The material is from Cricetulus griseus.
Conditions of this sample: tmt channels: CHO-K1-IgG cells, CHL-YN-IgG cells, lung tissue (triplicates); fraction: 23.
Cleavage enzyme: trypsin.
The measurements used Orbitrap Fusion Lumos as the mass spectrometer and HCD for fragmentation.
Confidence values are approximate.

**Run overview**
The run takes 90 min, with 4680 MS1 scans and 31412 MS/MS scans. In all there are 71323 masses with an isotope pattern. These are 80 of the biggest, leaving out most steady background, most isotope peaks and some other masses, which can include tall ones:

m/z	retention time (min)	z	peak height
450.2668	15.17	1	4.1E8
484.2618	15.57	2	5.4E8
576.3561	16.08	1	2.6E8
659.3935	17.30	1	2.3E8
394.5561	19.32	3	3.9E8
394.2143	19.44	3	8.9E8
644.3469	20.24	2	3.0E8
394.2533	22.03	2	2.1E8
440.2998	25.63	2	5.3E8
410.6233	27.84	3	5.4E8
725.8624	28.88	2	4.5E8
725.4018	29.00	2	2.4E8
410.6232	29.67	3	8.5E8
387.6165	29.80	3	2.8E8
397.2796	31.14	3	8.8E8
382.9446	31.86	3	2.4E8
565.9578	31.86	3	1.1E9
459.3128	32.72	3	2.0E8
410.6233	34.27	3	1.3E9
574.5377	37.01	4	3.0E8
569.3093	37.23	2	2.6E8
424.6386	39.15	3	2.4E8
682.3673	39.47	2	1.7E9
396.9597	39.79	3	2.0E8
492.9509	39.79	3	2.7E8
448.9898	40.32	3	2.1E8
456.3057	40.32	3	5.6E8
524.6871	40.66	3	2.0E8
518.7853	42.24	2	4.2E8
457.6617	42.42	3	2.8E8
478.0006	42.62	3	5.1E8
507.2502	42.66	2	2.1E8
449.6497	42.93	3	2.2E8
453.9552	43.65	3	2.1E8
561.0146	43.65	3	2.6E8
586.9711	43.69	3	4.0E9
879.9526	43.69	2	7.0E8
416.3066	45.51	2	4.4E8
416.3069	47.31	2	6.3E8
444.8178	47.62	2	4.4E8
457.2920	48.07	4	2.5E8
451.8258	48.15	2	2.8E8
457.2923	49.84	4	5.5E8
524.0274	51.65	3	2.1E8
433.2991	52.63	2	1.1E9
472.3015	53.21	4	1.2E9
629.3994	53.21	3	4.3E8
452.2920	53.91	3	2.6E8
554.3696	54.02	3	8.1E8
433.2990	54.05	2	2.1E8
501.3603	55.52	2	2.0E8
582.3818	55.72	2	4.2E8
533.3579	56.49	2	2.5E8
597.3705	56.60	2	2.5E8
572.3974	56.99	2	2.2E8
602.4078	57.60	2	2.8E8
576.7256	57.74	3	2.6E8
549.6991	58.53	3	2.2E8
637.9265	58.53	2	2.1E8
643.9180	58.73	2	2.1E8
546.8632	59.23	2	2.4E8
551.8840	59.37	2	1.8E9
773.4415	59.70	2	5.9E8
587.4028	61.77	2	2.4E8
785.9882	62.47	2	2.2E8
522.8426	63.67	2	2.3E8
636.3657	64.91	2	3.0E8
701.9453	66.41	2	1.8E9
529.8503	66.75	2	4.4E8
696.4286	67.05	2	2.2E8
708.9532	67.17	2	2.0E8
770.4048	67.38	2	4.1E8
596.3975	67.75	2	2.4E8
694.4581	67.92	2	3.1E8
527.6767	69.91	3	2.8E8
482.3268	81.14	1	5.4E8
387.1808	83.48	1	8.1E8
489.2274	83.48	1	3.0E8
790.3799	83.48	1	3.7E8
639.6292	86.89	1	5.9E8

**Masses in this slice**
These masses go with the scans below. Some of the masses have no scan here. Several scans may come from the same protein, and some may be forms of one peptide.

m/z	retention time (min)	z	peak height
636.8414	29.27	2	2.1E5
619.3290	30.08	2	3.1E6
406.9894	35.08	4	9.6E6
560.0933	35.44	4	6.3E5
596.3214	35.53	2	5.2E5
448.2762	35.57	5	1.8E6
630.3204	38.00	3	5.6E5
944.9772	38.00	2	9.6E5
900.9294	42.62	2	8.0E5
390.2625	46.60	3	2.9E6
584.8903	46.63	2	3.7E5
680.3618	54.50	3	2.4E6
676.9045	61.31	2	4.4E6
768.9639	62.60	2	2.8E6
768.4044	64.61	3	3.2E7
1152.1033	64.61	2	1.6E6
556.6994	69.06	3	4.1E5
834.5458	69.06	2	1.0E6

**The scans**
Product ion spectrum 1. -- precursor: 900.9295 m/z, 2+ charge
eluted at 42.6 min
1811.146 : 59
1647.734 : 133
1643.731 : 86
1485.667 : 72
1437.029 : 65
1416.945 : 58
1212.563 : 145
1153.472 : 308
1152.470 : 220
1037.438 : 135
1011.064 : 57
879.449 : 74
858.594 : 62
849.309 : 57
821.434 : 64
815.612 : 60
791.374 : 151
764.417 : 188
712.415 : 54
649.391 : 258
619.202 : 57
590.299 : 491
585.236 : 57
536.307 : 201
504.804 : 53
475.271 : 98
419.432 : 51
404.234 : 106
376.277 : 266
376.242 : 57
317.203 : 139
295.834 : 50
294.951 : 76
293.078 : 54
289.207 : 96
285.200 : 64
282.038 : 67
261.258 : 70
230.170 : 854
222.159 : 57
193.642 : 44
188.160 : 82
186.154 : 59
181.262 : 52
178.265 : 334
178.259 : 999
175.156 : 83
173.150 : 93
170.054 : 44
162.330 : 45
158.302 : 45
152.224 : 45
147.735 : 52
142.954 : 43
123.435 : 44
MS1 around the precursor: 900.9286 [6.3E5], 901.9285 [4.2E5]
Top candidate: [TMT6plex]-SSADSNMDDIC[Carbamidomethyl]K[TMT6plex]
Chance of being right: 99%
Lower-ranked matches: nothing close
Source protein: WASH complex subunit 5 (Washc5, A0A9J7K1W0)
Peak annotations:
| m/z | ion |
|---|---|
| 230.17 | whole tag |
| 289.21 | a1 |
| 317.20 | b1 |
| 376.24 | a2 |
| 376.28 | y1 |
| 404.23 | b2 |
| 475.27 | b3 |
| 536.31 | y2 |
| 590.30 | b4 |
| 649.39 | y3 |
| 764.42 | y4 |
| 791.37 | b6 |
| 879.45 | y5 |
| 1037.44 | b8 |
| 1152.47 | b9 |
| 1153.47 | b9 isotope |

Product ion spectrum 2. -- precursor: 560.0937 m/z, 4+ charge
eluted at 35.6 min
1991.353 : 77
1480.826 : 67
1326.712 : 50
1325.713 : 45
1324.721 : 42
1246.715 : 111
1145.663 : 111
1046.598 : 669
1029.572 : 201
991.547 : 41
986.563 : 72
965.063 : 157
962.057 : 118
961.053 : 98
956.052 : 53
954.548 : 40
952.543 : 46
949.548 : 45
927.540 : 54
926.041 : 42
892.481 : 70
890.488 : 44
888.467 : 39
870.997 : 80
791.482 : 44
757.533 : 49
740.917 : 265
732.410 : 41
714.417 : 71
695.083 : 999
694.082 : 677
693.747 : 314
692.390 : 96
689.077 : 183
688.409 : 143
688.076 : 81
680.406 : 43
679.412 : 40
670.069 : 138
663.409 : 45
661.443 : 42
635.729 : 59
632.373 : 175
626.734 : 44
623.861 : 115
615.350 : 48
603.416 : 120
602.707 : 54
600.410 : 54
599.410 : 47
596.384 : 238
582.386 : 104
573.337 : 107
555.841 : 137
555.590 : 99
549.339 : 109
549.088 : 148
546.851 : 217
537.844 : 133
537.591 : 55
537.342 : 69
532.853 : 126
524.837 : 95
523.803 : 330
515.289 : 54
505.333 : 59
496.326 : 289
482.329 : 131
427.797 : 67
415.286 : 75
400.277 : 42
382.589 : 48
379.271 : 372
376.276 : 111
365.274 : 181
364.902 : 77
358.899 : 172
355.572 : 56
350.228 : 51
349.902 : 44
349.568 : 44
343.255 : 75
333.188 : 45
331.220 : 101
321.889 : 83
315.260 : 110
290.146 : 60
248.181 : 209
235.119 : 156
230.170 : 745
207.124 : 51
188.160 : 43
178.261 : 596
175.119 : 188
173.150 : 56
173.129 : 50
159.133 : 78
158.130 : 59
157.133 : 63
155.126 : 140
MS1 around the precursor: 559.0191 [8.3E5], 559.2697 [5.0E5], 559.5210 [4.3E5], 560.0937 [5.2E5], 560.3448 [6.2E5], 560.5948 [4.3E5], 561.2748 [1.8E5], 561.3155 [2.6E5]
Top candidate: [TMT6plex]-IGK[TMT6plex]PHTVPC[Carbamidomethyl]K[TMT6plex]VTGR
Chance of being right: 99%
Lower-ranked matches: nothing close
Source protein: Small ribosomal subunit protein uS5 (RPS2, P46791)
Peak annotations:
| m/z | ion |
|---|---|
| 175.12 | y1 |
| 230.17 | whole tag |
| 315.26 | a1 |
| 331.22 | b5^3 |
| 333.19 | y3 |
| 343.26 | b1 |
| 364.90 | b6^3 |
| 379.27 | b3^2 |
| 400.28 | b2 |
| 427.80 | b4^2 |
| 496.33 | b5^2 |
| 515.29 | y7-17^2 |
| 523.80 | y7^2 |
| 537.84 | b6-18^2 |
| 546.85 | b6^2 |
| 555.59 | parent-18^4 |
| 555.84 | parent-17^4 |
| 573.34 | y8^2 |
| 596.38 | b7^2 |
| 602.71 | b10^3 |
| 615.35 | y9-17^2 |
| 623.86 | y9^2 |
| 632.37 | y13^3 |
| 635.73 | b11^3 |
| 692.39 | y10^2 |
| 714.42 | internal-VPC[Carbamidomethyl]K[TMT6plex] |
| 732.41 | y11-17^2 |
| 740.92 | y11^2 |
| 757.53 | b3 |
| 949.55 | y6 |
| 1029.57 | y7-17 |
| 1046.60 | y7 |
| 1145.66 | y8 |
| 1246.72 | y9 |
| 1480.83 | y11 |

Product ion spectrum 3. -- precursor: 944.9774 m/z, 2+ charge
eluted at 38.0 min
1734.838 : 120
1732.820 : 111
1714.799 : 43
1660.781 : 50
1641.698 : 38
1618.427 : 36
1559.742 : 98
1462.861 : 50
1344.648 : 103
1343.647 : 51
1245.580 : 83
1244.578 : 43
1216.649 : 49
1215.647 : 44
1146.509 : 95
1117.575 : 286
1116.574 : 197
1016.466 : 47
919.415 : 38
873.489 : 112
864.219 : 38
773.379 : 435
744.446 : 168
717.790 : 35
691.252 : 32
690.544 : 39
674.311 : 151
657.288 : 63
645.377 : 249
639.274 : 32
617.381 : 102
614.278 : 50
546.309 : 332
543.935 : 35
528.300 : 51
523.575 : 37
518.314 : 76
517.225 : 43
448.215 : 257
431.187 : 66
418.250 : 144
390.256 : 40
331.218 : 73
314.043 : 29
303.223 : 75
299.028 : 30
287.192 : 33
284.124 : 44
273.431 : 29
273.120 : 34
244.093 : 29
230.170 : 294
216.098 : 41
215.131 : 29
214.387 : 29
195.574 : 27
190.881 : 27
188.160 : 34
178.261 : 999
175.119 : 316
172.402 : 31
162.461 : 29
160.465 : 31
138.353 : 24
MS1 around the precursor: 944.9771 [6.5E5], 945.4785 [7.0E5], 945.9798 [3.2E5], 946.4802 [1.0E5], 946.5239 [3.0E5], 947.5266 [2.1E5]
Top candidate: [TMT6plex]-TSQVVEQDVPEGTDR
Chance of being right: 99%
Lower-ranked matches: nothing close
Source protein: Zinc fingers and homeoboxes protein 2 (Zhx2, G3IPD2)
Peak annotations:
| m/z | ion |
|---|---|
| 175.12 | y1 |
| 216.10 | internal-SQ |
| 230.17 | whole tag |
| 244.09 | internal-QD |
| 273.12 | y2-17 |
| 284.12 | internal-PEG |
| 303.22 | a1 |
| 331.22 | b1 |
| 390.26 | a2 |
| 418.25 | b2 |
| 431.19 | y4-17 |
| 448.22 | y4 |
| 518.31 | a3 |
| 528.30 | b3-18 |
| 546.31 | b3 |
| 614.28 | y11-17^2 |
| 617.38 | a4 |
| 645.38 | b4 |
| 657.29 | y6-17 |
| 674.31 | y6 |
| 744.45 | b5 |
| 773.38 | y7 |
| 873.49 | b6 |
| 1016.47 | y9 |
| 1116.57 | b8 |
| 1215.65 | b9 |
| 1216.65 | b9 isotope |
| 1244.58 | y11 |
| 1343.65 | y12 |

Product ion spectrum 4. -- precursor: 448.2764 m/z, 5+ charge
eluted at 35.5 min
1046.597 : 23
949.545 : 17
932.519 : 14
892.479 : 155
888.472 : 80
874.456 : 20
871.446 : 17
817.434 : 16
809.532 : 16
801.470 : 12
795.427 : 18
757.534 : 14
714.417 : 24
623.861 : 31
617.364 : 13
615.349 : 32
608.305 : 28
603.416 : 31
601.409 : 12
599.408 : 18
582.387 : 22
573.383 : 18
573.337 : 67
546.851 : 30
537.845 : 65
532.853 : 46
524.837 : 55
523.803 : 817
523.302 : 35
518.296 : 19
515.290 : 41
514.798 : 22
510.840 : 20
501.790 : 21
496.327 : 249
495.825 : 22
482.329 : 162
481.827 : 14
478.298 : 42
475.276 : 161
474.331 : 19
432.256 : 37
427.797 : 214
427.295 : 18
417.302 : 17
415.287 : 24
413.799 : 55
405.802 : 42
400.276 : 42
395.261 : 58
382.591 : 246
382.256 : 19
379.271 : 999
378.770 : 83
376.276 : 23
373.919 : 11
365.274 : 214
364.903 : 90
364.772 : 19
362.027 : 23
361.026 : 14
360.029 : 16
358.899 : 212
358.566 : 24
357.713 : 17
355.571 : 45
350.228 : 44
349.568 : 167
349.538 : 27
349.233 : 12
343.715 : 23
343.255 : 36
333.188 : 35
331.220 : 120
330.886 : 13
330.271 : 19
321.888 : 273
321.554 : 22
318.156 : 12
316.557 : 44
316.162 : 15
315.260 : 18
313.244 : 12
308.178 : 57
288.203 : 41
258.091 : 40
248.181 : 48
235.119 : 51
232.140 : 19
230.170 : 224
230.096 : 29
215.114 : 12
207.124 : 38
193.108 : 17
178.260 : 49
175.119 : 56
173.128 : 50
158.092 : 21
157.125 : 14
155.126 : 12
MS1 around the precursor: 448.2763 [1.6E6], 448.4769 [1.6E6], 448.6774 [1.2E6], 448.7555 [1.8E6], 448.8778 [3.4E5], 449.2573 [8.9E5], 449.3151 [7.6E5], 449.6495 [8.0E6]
The same neutral mass as scan 2, at another charge and at about the same time. Shared peaks include that scan's b6^3, y1, y3, y6, y7, y7^2, y8^2 and y9^2.
Top candidate: [TMT6plex]-IGK[TMT6plex]PHTVPC[Carbamidomethyl]K[TMT6plex]VTGR
Chance of being right: 99%
Lower-ranked matches: nothing close
Source protein: Small ribosomal subunit protein uS5 (RPS2, P46791)
Peak annotations:
| m/z | ion |
|---|---|
| 158.09 | y1-17 |
| 175.12 | y1 |
| 207.12 | internal-PH-28 |
| 215.11 | y2-17 |
| 230.10 | internal-PC[Carbamidomethyl]-28 |
| 230.17 | whole tag |
| 232.14 | y2 |
| 235.12 | internal-PH |
| 258.09 | internal-PC[Carbamidomethyl] |
| 315.26 | a1 |
| 316.16 | y3-17 |
| 331.22 | b5^3 |
| 333.19 | y3 |
| 343.26 | b1 |
| 349.54 | y7^3 |
| 364.90 | b6^3 |
| 379.27 | b3^2 |
| 395.26 | y5^2 |
| 400.28 | b2 |
| 415.29 | internal-GK[TMT6plex] |
| 427.80 | b4^2 |
| 432.26 | y4 |
| 475.28 | y6^2 |
| 496.33 | b5^2 |
| 514.80 | y7-18^2 |
| 515.29 | y7-17^2 |
| 518.30 | internal-C[Carbamidomethyl]K[TMT6plex] |
| 523.80 | y7^2 |
| 537.85 | b6-18^2 |
| 546.85 | b6^2 |
| 573.34 | y8^2 |
| 615.35 | y9-17^2 |
| 617.36 | internal-C[Carbamidomethyl]K[TMT6plex]V |
| 623.86 | y9^2 |
| 714.42 | internal-VPC[Carbamidomethyl]K[TMT6plex] |
| 757.53 | b3 |
| 932.52 | y6-17 |
| 949.55 | y6 |
| 1046.60 | y7 |

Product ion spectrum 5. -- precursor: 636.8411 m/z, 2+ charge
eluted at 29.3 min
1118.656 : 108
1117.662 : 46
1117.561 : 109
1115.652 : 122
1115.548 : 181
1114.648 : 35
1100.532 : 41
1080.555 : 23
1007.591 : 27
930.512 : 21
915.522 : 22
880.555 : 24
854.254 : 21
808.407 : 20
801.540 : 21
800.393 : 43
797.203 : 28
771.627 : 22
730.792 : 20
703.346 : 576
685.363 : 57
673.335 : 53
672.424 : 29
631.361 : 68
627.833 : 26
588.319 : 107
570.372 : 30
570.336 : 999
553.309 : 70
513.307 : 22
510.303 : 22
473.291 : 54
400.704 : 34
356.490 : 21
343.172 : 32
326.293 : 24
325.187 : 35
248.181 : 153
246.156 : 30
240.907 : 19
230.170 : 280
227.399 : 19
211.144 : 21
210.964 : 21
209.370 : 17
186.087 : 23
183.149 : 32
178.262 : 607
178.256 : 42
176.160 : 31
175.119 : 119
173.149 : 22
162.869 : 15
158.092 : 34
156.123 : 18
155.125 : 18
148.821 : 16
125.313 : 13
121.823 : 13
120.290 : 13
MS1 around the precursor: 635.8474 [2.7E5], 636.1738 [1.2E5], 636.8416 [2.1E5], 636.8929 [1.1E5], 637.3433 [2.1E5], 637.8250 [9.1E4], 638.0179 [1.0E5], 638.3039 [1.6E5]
Top candidate: K[TMT6plex]DDDPLNAR
Chance of being right: 55%
Lower-ranked matches: [TMT6plex]-KDDDPLNAR - 20%; another sequence or form - 25%
The site of the modification is ambiguous.
Source protein: Collagen alpha-2(VI) chain (Col6a2, A0A8C2LE95), if the peptide is right
Peak annotations under the best match:
| m/z | ion |
|---|---|
| 158.09 | y1-17 |
| 175.12 | y1 |
| 183.15 | internal-PL-28 |
| 186.09 | internal-NA |
| 211.14 | internal-PL |
| 230.17 | whole tag |
| 246.16 | y2 |
| 325.19 | internal-PLN |
| 343.17 | y3-17 |
| 400.70 | b5^2 |
| 473.29 | b2 |
| 553.31 | y5-17 |
| 570.34 | y5 |
| 588.32 | b3 |
| 627.83 | parent-18^2 |
| 685.36 | y6 |
| 703.35 | b4 |
| 800.39 | b5 |
| 1080.56 | b8-18 |

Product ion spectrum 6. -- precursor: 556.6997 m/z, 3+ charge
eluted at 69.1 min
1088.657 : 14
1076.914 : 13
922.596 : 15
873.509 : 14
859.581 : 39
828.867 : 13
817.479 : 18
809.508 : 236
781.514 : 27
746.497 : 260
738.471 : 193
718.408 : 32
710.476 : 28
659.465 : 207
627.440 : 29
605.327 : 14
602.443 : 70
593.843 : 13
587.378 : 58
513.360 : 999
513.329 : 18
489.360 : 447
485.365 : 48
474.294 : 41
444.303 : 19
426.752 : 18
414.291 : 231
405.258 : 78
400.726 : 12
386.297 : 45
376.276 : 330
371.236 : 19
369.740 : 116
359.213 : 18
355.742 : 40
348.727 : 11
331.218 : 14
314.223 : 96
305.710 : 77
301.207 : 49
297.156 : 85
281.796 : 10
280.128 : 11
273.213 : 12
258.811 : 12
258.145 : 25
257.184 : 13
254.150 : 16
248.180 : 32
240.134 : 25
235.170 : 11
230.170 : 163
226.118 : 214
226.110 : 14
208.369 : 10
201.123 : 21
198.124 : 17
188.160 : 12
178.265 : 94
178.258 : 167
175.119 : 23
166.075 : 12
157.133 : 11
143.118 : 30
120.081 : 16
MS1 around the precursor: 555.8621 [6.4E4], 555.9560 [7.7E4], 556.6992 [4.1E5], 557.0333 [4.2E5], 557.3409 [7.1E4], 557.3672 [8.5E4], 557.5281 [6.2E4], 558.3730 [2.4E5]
Top candidate: [TMT6plex]-AIVPQALSGIIK[TMT6plex]
Chance of being right: 99%
Lower-ranked matches: nothing close
Source protein: [histone H3]-dimethyl-L-lysine(36) demethylase (Kdm2a, A0A8C2QNV8)
Peak annotations:
| m/z | ion |
|---|---|
| 198.12 | internal-PQ-28 |
| 201.12 | internal-LS |
| 226.12 | internal-PQ |
| 230.17 | whole tag |
| 240.13 | internal-LSG-18 |
| 258.15 | internal-LSG |
| 273.21 | a1 |
| 297.16 | internal-PQA |
| 301.21 | b1 |
| 376.28 | y1 |
| 386.30 | a2 |
| 414.29 | b2 |
| 485.37 | a3 |
| 489.36 | y2 |
| 513.36 | b3 |
| 602.44 | y3 |
| 659.47 | y4 |
| 710.48 | a5 |
| 738.47 | b5 |
| 746.50 | y5 |
| 781.51 | a6 |
| 809.51 | b6 |
| 859.58 | y6 |
| 922.60 | b7 |

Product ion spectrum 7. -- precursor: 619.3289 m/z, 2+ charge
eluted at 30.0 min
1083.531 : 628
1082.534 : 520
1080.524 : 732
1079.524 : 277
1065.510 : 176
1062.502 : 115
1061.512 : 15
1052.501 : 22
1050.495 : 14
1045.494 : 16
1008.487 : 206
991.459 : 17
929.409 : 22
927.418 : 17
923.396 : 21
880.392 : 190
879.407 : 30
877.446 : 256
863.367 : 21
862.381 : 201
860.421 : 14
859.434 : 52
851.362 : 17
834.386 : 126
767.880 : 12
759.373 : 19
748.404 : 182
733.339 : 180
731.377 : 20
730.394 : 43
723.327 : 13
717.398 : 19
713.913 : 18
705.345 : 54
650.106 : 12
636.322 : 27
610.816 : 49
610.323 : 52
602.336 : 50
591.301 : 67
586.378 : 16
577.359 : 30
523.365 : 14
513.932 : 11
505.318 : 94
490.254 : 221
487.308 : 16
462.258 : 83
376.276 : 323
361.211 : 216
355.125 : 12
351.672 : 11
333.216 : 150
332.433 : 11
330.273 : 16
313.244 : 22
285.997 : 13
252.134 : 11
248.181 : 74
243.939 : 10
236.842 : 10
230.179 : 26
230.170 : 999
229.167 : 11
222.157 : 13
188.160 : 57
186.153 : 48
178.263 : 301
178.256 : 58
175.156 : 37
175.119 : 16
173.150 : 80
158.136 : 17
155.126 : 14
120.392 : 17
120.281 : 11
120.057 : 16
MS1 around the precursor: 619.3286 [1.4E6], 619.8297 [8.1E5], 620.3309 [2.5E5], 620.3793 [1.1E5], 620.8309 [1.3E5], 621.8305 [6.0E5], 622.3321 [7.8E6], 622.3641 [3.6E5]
Top candidate: [TMT6plex]-MEEGGEK[TMT6plex]
Chance of being right: 85%
Lower-ranked matches: another sequence or form - 15%
Source protein: Uncharacterized protein (I79_006985, G3H9B8)
Peak annotations:
| m/z | ion |
|---|---|
| 230.17 | whole tag |
| 333.22 | a1 |
| 361.21 | b1 |
| 376.28 | y1 |
| 462.26 | a2 |
| 487.31 | y2-18 |
| 490.25 | b2 |
| 505.32 | y2 |
| 591.30 | a3 |
| 602.34 | y4-17 |
| 610.32 | parent-18^2 |
| 610.82 | parent-17^2 |
| 705.35 | a5 |
| 730.39 | y5-18 |
| 731.38 | y5-17 |
| 733.34 | b5 |
| 748.40 | y5 |
| 834.39 | a6 |
| 859.43 | y6-18 |
| 860.42 | y6-17 |
| 862.38 | b6 |
| 877.45 | y6 |

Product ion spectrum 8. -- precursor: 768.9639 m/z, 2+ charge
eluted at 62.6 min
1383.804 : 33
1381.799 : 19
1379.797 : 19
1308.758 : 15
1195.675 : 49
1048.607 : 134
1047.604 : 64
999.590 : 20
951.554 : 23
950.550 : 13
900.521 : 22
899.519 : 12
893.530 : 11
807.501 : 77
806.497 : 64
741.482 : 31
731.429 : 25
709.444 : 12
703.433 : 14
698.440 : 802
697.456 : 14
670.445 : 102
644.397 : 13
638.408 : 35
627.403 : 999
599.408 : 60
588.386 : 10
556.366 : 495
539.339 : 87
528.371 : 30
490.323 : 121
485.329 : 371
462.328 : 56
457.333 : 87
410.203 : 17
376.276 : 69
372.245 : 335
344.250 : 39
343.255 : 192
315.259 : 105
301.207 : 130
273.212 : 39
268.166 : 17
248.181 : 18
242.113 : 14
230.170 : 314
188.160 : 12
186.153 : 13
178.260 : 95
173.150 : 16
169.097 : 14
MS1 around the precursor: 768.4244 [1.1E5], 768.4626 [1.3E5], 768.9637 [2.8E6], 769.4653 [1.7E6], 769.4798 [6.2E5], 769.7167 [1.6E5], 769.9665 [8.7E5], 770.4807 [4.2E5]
Top candidate: [TMT6plex]-LFPGSPAVYK[TMT6plex]
Chance of being right: 99%
Lower-ranked matches: nothing close
Source protein: E3 SUMO-protein ligase RanBP2 (Ranbp2, A0A8C2QC64)
Peak annotations:
| m/z | ion |
|---|---|
| 230.17 | whole tag |
| 315.26 | a1 |
| 343.26 | b1 |
| 376.28 | y1 |
| 462.33 | a2 |
| 490.32 | b2 |
| 539.34 | y2 |
| 638.41 | y3 |
| 644.40 | b4 |
| 703.43 | a5 |
| 709.44 | y4 |
| 731.43 | b5 |
| 806.50 | y5 |
| 893.53 | y6 |
| 899.52 | b7 |
| 950.55 | y7 |
| 1047.60 | y8 |

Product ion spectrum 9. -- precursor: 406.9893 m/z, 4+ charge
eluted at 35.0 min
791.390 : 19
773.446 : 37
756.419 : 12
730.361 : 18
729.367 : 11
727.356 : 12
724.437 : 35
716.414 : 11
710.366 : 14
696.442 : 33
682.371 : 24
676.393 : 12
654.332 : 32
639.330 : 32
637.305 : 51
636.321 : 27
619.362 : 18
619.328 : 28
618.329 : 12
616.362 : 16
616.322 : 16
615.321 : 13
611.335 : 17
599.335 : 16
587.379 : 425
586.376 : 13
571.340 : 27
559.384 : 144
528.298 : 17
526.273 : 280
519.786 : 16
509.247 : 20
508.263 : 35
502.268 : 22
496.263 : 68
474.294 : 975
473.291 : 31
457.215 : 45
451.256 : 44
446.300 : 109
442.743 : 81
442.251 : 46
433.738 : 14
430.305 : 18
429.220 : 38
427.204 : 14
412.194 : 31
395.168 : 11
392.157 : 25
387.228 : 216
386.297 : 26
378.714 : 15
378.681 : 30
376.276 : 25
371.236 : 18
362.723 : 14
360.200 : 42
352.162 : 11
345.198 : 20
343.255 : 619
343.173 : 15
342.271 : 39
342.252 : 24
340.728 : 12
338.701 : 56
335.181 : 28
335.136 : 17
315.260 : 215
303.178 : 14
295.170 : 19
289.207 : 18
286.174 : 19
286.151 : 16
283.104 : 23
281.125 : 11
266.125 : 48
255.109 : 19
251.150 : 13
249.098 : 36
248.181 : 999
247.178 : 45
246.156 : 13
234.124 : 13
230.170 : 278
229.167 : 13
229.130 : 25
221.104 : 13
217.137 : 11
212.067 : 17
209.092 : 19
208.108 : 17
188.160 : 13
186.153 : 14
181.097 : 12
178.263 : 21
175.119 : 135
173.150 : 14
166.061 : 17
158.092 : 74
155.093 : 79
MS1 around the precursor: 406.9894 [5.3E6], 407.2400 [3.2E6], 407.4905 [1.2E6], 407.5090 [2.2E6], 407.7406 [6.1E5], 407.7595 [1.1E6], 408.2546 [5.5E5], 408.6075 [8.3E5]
Top candidate: none found

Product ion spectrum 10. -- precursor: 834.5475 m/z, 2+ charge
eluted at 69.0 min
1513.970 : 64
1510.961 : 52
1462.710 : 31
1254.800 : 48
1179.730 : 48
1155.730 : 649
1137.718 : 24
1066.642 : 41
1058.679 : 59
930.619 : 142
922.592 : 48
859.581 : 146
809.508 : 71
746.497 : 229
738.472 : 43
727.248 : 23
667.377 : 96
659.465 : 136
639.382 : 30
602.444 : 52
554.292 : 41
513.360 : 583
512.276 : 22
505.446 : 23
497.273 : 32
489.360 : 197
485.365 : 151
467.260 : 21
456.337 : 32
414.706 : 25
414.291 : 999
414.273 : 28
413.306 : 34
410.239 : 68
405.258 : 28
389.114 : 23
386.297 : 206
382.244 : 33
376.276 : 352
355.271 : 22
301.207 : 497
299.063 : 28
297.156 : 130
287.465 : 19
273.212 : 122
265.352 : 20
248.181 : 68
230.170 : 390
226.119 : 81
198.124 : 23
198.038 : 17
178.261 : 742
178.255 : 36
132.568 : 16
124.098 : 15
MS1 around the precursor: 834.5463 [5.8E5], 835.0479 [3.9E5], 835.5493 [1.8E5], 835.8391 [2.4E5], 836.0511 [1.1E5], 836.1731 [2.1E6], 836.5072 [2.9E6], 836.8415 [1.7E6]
The same neutral mass as scan 6, in a different charge state and at about the same time. Recurring here: scan 6's b6, b7, y1, y2, y3, y4, y5 and y6.
Top candidate: [TMT6plex]-AIVPQALSGIIK[TMT6plex]
Chance of being right: 99%
Lower-ranked matches: nothing close
Source protein: [histone H3]-dimethyl-L-lysine(36) demethylase (Kdm2a, A0A8C2QNV8)
Peak annotations:
| m/z | ion |
|---|---|
| 198.12 | internal-PQ-28 |
| 226.12 | internal-PQ |
| 230.17 | whole tag |
| 273.21 | a1 |
| 297.16 | internal-PQA |
| 301.21 | b1 |
| 376.28 | y1 |
| 386.30 | a2 |
| 410.24 | internal-PQAL |
| 414.29 | b2 |
| 485.37 | a3 |
| 489.36 | y2 |
| 497.27 | internal-PQALS |
| 513.36 | b3 |
| 554.29 | internal-PQALSG |
| 602.44 | y3 |
| 659.47 | y4 |
| 738.47 | b5 |
| 746.50 | y5 |
| 809.51 | b6 |
| 859.58 | y6 |
| 922.59 | b7 |
| 930.62 | y7 |
| 1058.68 | y8 |
| 1066.64 | b9 |
| 1137.72 | y9-18 |
| 1155.73 | y9 |
| 1179.73 | b10 |
| 1254.80 | y10 |

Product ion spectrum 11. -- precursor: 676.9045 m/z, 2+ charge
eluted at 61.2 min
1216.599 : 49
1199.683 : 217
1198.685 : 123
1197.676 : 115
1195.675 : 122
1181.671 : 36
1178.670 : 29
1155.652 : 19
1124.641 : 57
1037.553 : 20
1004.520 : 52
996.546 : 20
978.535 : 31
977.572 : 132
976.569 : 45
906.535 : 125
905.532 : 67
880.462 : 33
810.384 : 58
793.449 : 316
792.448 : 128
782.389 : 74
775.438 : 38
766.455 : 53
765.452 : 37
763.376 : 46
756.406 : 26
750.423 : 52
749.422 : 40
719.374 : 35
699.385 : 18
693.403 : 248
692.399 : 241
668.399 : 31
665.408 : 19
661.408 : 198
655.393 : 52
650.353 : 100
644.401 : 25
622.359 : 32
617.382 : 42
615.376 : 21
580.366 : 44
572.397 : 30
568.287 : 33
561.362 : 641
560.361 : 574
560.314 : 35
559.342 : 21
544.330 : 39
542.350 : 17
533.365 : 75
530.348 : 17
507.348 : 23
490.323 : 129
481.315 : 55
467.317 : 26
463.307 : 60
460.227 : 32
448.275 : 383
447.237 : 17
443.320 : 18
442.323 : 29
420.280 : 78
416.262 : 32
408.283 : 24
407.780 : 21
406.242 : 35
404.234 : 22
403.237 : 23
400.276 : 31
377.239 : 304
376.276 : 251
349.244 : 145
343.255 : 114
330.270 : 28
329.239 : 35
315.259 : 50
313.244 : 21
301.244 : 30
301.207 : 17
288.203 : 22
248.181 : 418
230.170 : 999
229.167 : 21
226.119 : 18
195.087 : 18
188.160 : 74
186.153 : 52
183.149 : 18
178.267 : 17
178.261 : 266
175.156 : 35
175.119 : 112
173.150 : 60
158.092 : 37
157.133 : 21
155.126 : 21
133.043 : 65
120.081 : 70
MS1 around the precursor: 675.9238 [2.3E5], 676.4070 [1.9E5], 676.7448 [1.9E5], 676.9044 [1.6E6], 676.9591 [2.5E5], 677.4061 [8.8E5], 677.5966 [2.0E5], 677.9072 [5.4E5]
Top candidate: [TMT6plex]-FALMTPSK[TMT6plex]
Chance of being right: 99%
Lower-ranked matches: nothing close
Source protein: E3 SUMO-protein ligase RanBP2 (Ranbp2, A0A8C2QC64)
Peak annotations:
| m/z | ion |
|---|---|
| 120.08 | immonium F |
| 230.17 | whole tag |
| 349.24 | a1 |
| 376.28 | y1 |
| 377.24 | b1 |
| 420.28 | a2 |
| 448.28 | b2 |
| 463.31 | y2 |
| 533.37 | a3 |
| 542.35 | y3-18 |
| 560.36 | y3 |
| 561.36 | b3 |
| 661.41 | y4 |
| 692.40 | b4 |
| 765.45 | a5 |
| 775.44 | b5-18 |
| 792.45 | y5 |
| 793.45 | b5 |
| 905.53 | y6 |
| 976.57 | y7 |

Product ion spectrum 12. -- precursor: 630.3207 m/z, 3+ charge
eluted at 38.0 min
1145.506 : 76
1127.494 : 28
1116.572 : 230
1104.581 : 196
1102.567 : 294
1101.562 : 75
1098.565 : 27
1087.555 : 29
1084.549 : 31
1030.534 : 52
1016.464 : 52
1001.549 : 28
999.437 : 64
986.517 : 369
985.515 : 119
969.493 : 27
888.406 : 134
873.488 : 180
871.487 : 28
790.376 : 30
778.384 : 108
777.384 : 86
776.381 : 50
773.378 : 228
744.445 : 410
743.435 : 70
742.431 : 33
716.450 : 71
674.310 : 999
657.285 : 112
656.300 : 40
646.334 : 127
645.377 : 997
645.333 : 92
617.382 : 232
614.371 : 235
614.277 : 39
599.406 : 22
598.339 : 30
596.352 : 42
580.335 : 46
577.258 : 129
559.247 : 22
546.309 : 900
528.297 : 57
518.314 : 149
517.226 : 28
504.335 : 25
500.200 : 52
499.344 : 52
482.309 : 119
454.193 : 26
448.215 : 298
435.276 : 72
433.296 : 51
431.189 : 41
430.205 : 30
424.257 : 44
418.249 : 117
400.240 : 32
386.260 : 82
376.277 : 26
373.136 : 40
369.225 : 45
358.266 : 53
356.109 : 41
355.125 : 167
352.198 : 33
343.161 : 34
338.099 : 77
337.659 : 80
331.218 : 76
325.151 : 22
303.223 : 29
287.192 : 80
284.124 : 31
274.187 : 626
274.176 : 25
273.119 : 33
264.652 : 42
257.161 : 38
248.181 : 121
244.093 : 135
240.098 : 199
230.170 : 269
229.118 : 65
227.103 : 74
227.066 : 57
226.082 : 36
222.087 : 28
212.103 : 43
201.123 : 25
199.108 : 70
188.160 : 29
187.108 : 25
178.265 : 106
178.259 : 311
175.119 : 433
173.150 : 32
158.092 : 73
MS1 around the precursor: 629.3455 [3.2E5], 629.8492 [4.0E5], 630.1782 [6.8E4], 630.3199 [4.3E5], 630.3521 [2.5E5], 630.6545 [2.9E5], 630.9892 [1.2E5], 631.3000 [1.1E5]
Same neutral mass as scan 3, at another charge and at about the same time. The peaks in common include scan 3's b5, b6, b8, y1, y4, y6, y7 and y9.
Top candidate: [TMT6plex]-TSQVVEQDVPEGTDR
Chance of being right: 99%
Lower-ranked matches: nothing close
Source protein: Zinc fingers and homeoboxes protein 2 (Zhx2, G3IPD2)
Peak annotations:
| m/z | ion |
|---|---|
| 158.09 | y1-17 |
| 175.12 | y1 |
| 199.11 | internal-PE-28 |
| 201.12 | internal-VE-28 |
| 227.10 | internal-PE |
| 229.12 | internal-VE |
| 230.17 | whole tag |
| 244.09 | internal-QD |
| 273.12 | y2-17 |
| 284.12 | internal-PEG |
| 303.22 | a1 |
| 331.22 | b1 |
| 337.66 | y6^2 |
| 343.16 | internal-QDV |
| 355.13 | internal-EQD-18 |
| 373.14 | internal-EQD |
| 400.24 | b2-18 |
| 418.25 | b2 |
| 430.21 | y4-18 |
| 431.19 | y4-17 |
| 448.22 | y4 |
| 500.20 | internal-PEGTD |
| 518.31 | a3 |
| 528.30 | b3-18 |
| 546.31 | b3 |
| 559.25 | y5-18 |
| 577.26 | y5 |
| 614.28 | y11-17^2 |
| 617.38 | a4 |
| 645.38 | b4 |
| 656.30 | y6-18 |
| 657.29 | y6-17 |
| 674.31 | y6 |
| 716.45 | a5 |
| 744.45 | b5 |
| 773.38 | y7 |
| 873.49 | b6 |
| 888.41 | y8 |
| 999.44 | y9-17 |
| 1001.55 | b7 |
| 1016.46 | y9 |
| 1098.57 | b8-18 |
| 1116.57 | b8 |
| 1127.49 | y10-18 |
| 1145.51 | y10 |
Further peaks fit a co-eluting peptide: [TMT6plex]-GVLDQQDVR (2+, m/z 629.85): y2 274.19, b2 386.26, b3 499.34, b4 614.37, y5 645.33, b5 742.43, b7 985.52

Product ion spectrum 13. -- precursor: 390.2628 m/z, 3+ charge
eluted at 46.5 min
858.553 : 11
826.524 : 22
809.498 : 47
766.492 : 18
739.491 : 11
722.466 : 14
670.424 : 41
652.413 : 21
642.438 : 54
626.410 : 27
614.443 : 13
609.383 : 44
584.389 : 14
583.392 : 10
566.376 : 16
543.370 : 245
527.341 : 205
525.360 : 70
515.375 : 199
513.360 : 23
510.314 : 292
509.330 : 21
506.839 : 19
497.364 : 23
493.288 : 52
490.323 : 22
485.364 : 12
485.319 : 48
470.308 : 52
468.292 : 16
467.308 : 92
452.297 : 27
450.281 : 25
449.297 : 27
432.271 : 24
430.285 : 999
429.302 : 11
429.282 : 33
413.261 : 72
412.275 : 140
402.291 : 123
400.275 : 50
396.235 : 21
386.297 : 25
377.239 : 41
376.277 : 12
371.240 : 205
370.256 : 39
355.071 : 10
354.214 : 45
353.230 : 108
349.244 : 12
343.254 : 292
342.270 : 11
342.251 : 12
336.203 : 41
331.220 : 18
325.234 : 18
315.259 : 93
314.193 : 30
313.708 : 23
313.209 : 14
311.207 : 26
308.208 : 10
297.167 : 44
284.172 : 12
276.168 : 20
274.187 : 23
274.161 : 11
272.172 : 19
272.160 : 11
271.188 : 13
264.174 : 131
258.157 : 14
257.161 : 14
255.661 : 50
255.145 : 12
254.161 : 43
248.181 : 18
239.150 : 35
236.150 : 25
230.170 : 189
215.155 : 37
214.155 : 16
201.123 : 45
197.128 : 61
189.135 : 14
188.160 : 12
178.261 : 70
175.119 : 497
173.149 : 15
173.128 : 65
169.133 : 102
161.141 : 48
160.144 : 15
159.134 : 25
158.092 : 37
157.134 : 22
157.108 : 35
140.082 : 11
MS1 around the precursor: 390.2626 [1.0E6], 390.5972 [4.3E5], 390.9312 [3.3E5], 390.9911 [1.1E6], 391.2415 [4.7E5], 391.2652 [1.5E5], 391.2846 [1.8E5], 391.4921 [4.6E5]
Top candidate: [TMT6plex]-LSIVPVRR
Chance of being right: 99%
Lower-ranked matches: nothing close
Source protein: Small ribosomal subunit protein uS5 (RPS2, P46791)
Peak annotations:
| m/z | ion |
|---|---|
| 157.11 | y1-18 |
| 158.09 | y1-17 |
| 169.13 | internal-VP-28 |
| 173.13 | internal-SI-28 |
| 175.12 | y1 |
| 197.13 | internal-VP |
| 201.12 | internal-SI |
| 230.17 | whole tag |
| 255.66 | y4-17^2 |
| 264.17 | y4^2 |
| 313.21 | y2-18 |
| 313.71 | y5^2 |
| 314.19 | y2-17 |
| 315.26 | a1 |
| 331.22 | y2 |
| 343.25 | b1 |
| 353.23 | internal-PVR |
| 402.29 | a2 |
| 412.28 | b2-18 |
| 413.26 | y3-17 |
| 430.29 | b2 |
| 452.30 | internal-VPVR |
| 509.33 | y4-18 |
| 510.31 | y4-17 |
| 515.38 | a3 |
| 525.36 | b3-18 |
| 527.34 | y4 |
| 543.37 | b3 |
| 609.38 | y5-17 |
| 614.44 | a4 |
| 626.41 | y5 |
| 642.44 | b4 |
| 722.47 | y6-17 |
| 739.49 | b5 |
| 809.50 | y7-17 |
| 826.52 | y7 |

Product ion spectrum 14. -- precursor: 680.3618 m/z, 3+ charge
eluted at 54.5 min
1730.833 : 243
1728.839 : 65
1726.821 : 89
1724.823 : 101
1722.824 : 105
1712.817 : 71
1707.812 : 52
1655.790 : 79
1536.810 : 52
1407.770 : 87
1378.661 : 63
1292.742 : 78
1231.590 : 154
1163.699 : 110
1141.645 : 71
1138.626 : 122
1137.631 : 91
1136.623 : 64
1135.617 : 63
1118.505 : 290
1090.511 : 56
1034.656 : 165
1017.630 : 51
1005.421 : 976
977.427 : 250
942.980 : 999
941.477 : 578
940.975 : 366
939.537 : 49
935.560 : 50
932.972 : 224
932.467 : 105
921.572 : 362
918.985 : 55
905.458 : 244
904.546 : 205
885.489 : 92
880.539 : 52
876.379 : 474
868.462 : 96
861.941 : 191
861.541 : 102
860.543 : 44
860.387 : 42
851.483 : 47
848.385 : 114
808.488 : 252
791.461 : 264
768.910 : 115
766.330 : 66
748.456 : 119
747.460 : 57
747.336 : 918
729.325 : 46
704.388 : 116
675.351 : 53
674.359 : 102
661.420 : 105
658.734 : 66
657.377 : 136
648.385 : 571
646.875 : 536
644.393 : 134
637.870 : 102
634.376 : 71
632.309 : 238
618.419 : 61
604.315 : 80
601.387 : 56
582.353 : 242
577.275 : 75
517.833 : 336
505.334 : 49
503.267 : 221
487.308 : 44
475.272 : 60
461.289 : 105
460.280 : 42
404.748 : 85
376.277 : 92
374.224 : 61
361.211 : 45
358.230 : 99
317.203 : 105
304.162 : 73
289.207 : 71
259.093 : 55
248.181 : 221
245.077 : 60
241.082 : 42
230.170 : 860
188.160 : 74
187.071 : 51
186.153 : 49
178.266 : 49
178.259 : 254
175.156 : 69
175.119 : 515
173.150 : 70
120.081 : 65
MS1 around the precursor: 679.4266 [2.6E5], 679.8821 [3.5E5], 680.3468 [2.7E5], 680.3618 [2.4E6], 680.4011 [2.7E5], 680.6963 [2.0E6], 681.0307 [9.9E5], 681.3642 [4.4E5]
Top candidate: [TMT6plex]-SGEEDEEILFK[TMT6plex]ER
Chance of being right: 99%
Lower-ranked matches: nothing close
Source protein: E3 SUMO-protein ligase RanBP2 (Ranbp2, A0A8C2QC64)
Peak annotations:
| m/z | ion |
|---|---|
| 120.08 | immonium F |
| 175.12 | y1 |
| 187.07 | internal-GE |
| 230.17 | whole tag |
| 241.08 | internal-EE-18 |
| 245.08 | internal-ED |
| 259.09 | internal-EE |
| 289.21 | a1 |
| 304.16 | y2 |
| 317.20 | b1 |
| 374.22 | b2 |
| 404.75 | y4^2 |
| 461.29 | y5^2 |
| 475.27 | a3 |
| 487.31 | internal-K[TMT6plex]E |
| 503.27 | b3 |
| 505.33 | internal-FK[TMT6plex] |
| 517.83 | y6^2 |
| 582.35 | y7^2 |
| 604.32 | a4 |
| 618.42 | internal-LFK[TMT6plex] |
| 632.31 | b4 |
| 634.38 | internal-FK[TMT6plex]E |
| 637.87 | y8-18^2 |
| 644.39 | y3-17 |
| 646.88 | y8^2 |
| 661.42 | y3 |
| 674.36 | parent-18^3 |
| 704.39 | y9^2 |
| 729.33 | b5-18 |
| 747.34 | b5 |
| 747.46 | internal-LFK[TMT6plex]E |
| 768.91 | y10^2 |
| 791.46 | y4-17 |
| 808.49 | y4 |
| 848.39 | a6 |
| 861.94 | y12^2 |
| 868.46 | b11^2 |
| 876.38 | b6 |
| 904.55 | y5-17 |
| 921.57 | y5 |
| 977.43 | a7 |
| 1005.42 | b7 |
| 1017.63 | y6-17 |
| 1034.66 | y6 |
| 1090.51 | a8 |
| 1118.51 | b8 |
| 1163.70 | y7 |
| 1231.59 | b9 |
| 1292.74 | y8 |
| 1378.66 | b10 |
| 1407.77 | y9 |
| 1536.81 | y10 |

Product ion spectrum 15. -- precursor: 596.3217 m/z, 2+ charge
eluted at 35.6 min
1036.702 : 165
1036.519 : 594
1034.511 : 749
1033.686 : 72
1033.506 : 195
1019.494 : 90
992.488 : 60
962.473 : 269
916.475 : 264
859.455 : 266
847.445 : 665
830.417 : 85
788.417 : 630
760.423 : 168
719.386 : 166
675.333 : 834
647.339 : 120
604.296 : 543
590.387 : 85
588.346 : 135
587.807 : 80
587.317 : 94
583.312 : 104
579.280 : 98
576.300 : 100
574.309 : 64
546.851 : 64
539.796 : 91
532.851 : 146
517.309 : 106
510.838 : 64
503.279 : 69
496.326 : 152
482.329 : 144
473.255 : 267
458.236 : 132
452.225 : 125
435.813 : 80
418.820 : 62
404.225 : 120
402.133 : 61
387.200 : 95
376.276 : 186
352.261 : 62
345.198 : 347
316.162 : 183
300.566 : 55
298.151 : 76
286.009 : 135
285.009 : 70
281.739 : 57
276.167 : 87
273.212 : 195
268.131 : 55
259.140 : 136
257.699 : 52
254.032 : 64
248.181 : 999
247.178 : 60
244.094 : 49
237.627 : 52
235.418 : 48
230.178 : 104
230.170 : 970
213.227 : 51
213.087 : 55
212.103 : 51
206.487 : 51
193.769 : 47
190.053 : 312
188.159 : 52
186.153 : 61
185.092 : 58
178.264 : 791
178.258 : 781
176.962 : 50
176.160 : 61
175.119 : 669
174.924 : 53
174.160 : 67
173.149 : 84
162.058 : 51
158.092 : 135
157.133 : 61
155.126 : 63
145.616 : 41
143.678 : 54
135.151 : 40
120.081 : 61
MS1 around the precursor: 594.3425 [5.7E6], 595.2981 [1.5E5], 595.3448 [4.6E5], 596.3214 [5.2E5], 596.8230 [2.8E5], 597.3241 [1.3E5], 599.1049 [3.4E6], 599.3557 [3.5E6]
Top candidate: [TMT6plex]-DQMAIAGTR
Chance of being right: 99%
Lower-ranked matches: nothing close
Source protein: Zinc fingers and homeoboxes protein 2 (Zhx2, G3IPD2)
Peak annotations:
| m/z | ion |
|---|---|
| 158.09 | y1-17 |
| 175.12 | y1 |
| 230.17 | whole tag |
| 259.14 | y2-17 |
| 276.17 | y2 |
| 316.16 | y3-17 |
| 345.20 | b1 |
| 387.20 | y4-17 |
| 404.23 | y4 |
| 473.26 | b2 |
| 517.31 | y5 |
| 576.30 | a3 |
| 587.32 | parent-18^2 |
| 587.81 | parent-17^2 |
| 588.35 | y6 |
| 604.30 | b3 |
| 647.34 | a4 |
| 675.33 | b4 |
| 719.39 | y7 |
| 760.42 | a5 |
| 788.42 | b5 |
| 830.42 | y8-17 |
| 847.45 | y8 |
| 859.46 | b6 |
| 916.48 | b7 |

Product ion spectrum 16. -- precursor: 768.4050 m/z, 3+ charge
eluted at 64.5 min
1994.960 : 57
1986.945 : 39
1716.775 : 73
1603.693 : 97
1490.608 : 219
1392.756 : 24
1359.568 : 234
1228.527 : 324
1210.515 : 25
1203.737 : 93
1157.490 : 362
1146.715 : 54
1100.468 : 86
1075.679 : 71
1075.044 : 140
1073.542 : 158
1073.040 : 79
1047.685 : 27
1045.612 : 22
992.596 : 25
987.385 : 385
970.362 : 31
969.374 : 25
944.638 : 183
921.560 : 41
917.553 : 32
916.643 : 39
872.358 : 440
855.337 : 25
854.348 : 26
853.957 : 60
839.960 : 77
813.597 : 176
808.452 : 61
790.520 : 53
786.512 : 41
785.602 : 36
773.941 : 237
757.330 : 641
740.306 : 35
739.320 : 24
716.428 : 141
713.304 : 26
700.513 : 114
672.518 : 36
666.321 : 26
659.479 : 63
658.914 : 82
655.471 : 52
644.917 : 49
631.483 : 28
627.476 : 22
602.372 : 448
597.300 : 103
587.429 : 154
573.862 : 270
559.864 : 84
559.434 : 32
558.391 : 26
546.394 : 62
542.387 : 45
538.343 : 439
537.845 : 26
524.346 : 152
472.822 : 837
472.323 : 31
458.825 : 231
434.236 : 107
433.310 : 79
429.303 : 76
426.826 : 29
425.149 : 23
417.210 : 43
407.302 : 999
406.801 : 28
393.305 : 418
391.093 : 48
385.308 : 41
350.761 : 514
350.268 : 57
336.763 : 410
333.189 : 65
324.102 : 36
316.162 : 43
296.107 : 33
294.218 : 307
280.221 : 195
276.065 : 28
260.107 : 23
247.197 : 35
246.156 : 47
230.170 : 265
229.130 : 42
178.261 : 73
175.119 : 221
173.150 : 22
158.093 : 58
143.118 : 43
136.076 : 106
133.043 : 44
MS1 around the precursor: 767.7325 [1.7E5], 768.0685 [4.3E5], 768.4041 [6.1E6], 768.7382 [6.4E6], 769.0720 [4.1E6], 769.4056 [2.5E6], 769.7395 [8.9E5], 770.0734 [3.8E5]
Top candidate: [TMT6plex]-K[TMT6plex]LLMMAGIDDC[Carbamidomethyl]YTSAR
Chance of being right: 99%
Lower-ranked matches: nothing close
Source protein: Small ribosomal subunit protein uS5 (RPS2, P46791)
Peak annotations:
| m/z | ion |
|---|---|
| 133.04 | immonium C(cam) |
| 136.08 | immonium Y |
| 158.09 | y1-17 |
| 175.12 | y1 |
| 229.13 | y2-17 |
| 230.17 | whole tag |
| 246.16 | y2 |
| 260.11 | internal-MAG |
| 276.07 | internal-DC[Carbamidomethyl] |
| 294.22 | b1^2 |
| 296.11 | internal-C[Carbamidomethyl]Y-28 |
| 316.16 | y3-17 |
| 324.10 | internal-C[Carbamidomethyl]Y |
| 333.19 | y3 |
| 350.76 | b2^2 |
| 391.09 | internal-DDC[Carbamidomethyl] |
| 407.30 | b3^2 |
| 417.21 | y4-17 |
| 425.15 | internal-C[Carbamidomethyl]YT |
| 434.24 | y4 |
| 472.82 | b4^2 |
| 538.34 | b5^2 |
| 559.43 | a1 |
| 573.86 | b6^2 |
| 587.43 | b1 |
| 597.30 | y5 |
| 602.37 | b7^2 |
| 658.91 | b8^2 |
| 672.52 | a2 |
| 700.51 | b2 |
| 716.43 | b9^2 |
| 739.32 | y6-18 |
| 740.31 | y6-17 |
| 757.33 | y6 |
| 773.94 | b10^2 |
| 785.60 | a3 |
| 813.60 | b3 |
| 853.96 | b11^2 |
| 854.35 | y7-18 |
| 855.34 | y7-17 |
| 872.36 | y7 |
| 916.64 | a4 |
| 944.64 | b4 |
| 969.37 | y8-18 |
| 970.36 | y8-17 |
| 987.39 | y8 |
| 1047.69 | a5 |
| 1075.68 | b5 |
| 1100.47 | y9 |
| 1146.72 | b6 |
| 1157.49 | y10 |
| 1203.74 | b7 |
| 1210.52 | y11-18 |
| 1228.53 | y11 |
| 1359.57 | y12 |
| 1490.61 | y13 |
| 1603.69 | y14 |
| 1716.78 | y15 |

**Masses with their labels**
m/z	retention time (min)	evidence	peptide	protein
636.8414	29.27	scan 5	K[TMT6plex]DDDPLNAR (uncertain)	Col6a2, if the peptide is right
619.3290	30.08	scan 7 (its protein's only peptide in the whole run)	[TMT6plex]-MEEGGEK[TMT6plex]	Uncharacterized protein (G3H9B8) (rests on one peptide)
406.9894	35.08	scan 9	no label	-
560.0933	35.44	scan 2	[TMT6plex]-IGK[TMT6plex]PHTVPC[Carbamidomethyl]K[TMT6plex]VTGR	RPS2
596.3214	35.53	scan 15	[TMT6plex]-DQMAIAGTR	Zhx2
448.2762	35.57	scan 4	[TMT6plex]-IGK[TMT6plex]PHTVPC[Carbamidomethyl]K[TMT6plex]VTGR	RPS2
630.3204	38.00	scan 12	[TMT6plex]-TSQVVEQDVPEGTDR	Zhx2
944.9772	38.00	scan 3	[TMT6plex]-TSQVVEQDVPEGTDR	Zhx2
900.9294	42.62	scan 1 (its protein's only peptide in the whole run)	[TMT6plex]-SSADSNMDDIC[Carbamidomethyl]K[TMT6plex]	Washc5 (rests on one peptide)
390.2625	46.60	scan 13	[TMT6plex]-LSIVPVRR	RPS2
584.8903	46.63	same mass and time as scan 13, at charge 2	[TMT6plex]-LSIVPVRR	RPS2
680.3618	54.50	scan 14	[TMT6plex]-SGEEDEEILFK[TMT6plex]ER	Ranbp2
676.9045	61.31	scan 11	[TMT6plex]-FALMTPSK[TMT6plex]	Ranbp2
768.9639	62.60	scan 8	[TMT6plex]-LFPGSPAVYK[TMT6plex]	Ranbp2
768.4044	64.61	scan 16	[TMT6plex]-K[TMT6plex]LLMMAGIDDC[Carbamidomethyl]YTSAR	RPS2
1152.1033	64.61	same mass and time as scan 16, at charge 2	[TMT6plex]-K[TMT6plex]LLMMAGIDDC[Carbamidomethyl]YTSAR	RPS2
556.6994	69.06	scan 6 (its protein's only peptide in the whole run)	[TMT6plex]-AIVPQALSGIIK[TMT6plex]	Kdm2a (rests on one peptide)
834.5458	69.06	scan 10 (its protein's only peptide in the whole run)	[TMT6plex]-AIVPQALSGIIK[TMT6plex]	Kdm2a (rests on one peptide)

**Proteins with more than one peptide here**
- Scans 2, 4, 13 and 16: 3 peptides of Small ribosomal subunit protein uS5 (RPS2, P46791). These scans cover residues 100-107, 114-127 and 152-167 of its 202 residues.
- Scans 3, 12 and 15: 2 peptides of Zinc fingers and homeoboxes protein 2 (Zhx2, G3IPD2). These scans cover residues 15-29 and 509-517 of its 837 residues.
- Scans 8, 11 and 14: 3 peptides of E3 SUMO-protein ligase RanBP2 (Ranbp2, A0A8C2QC64). These scans cover residues 124-133, 1407-1414 and 2795-2807 of its 3094 residues.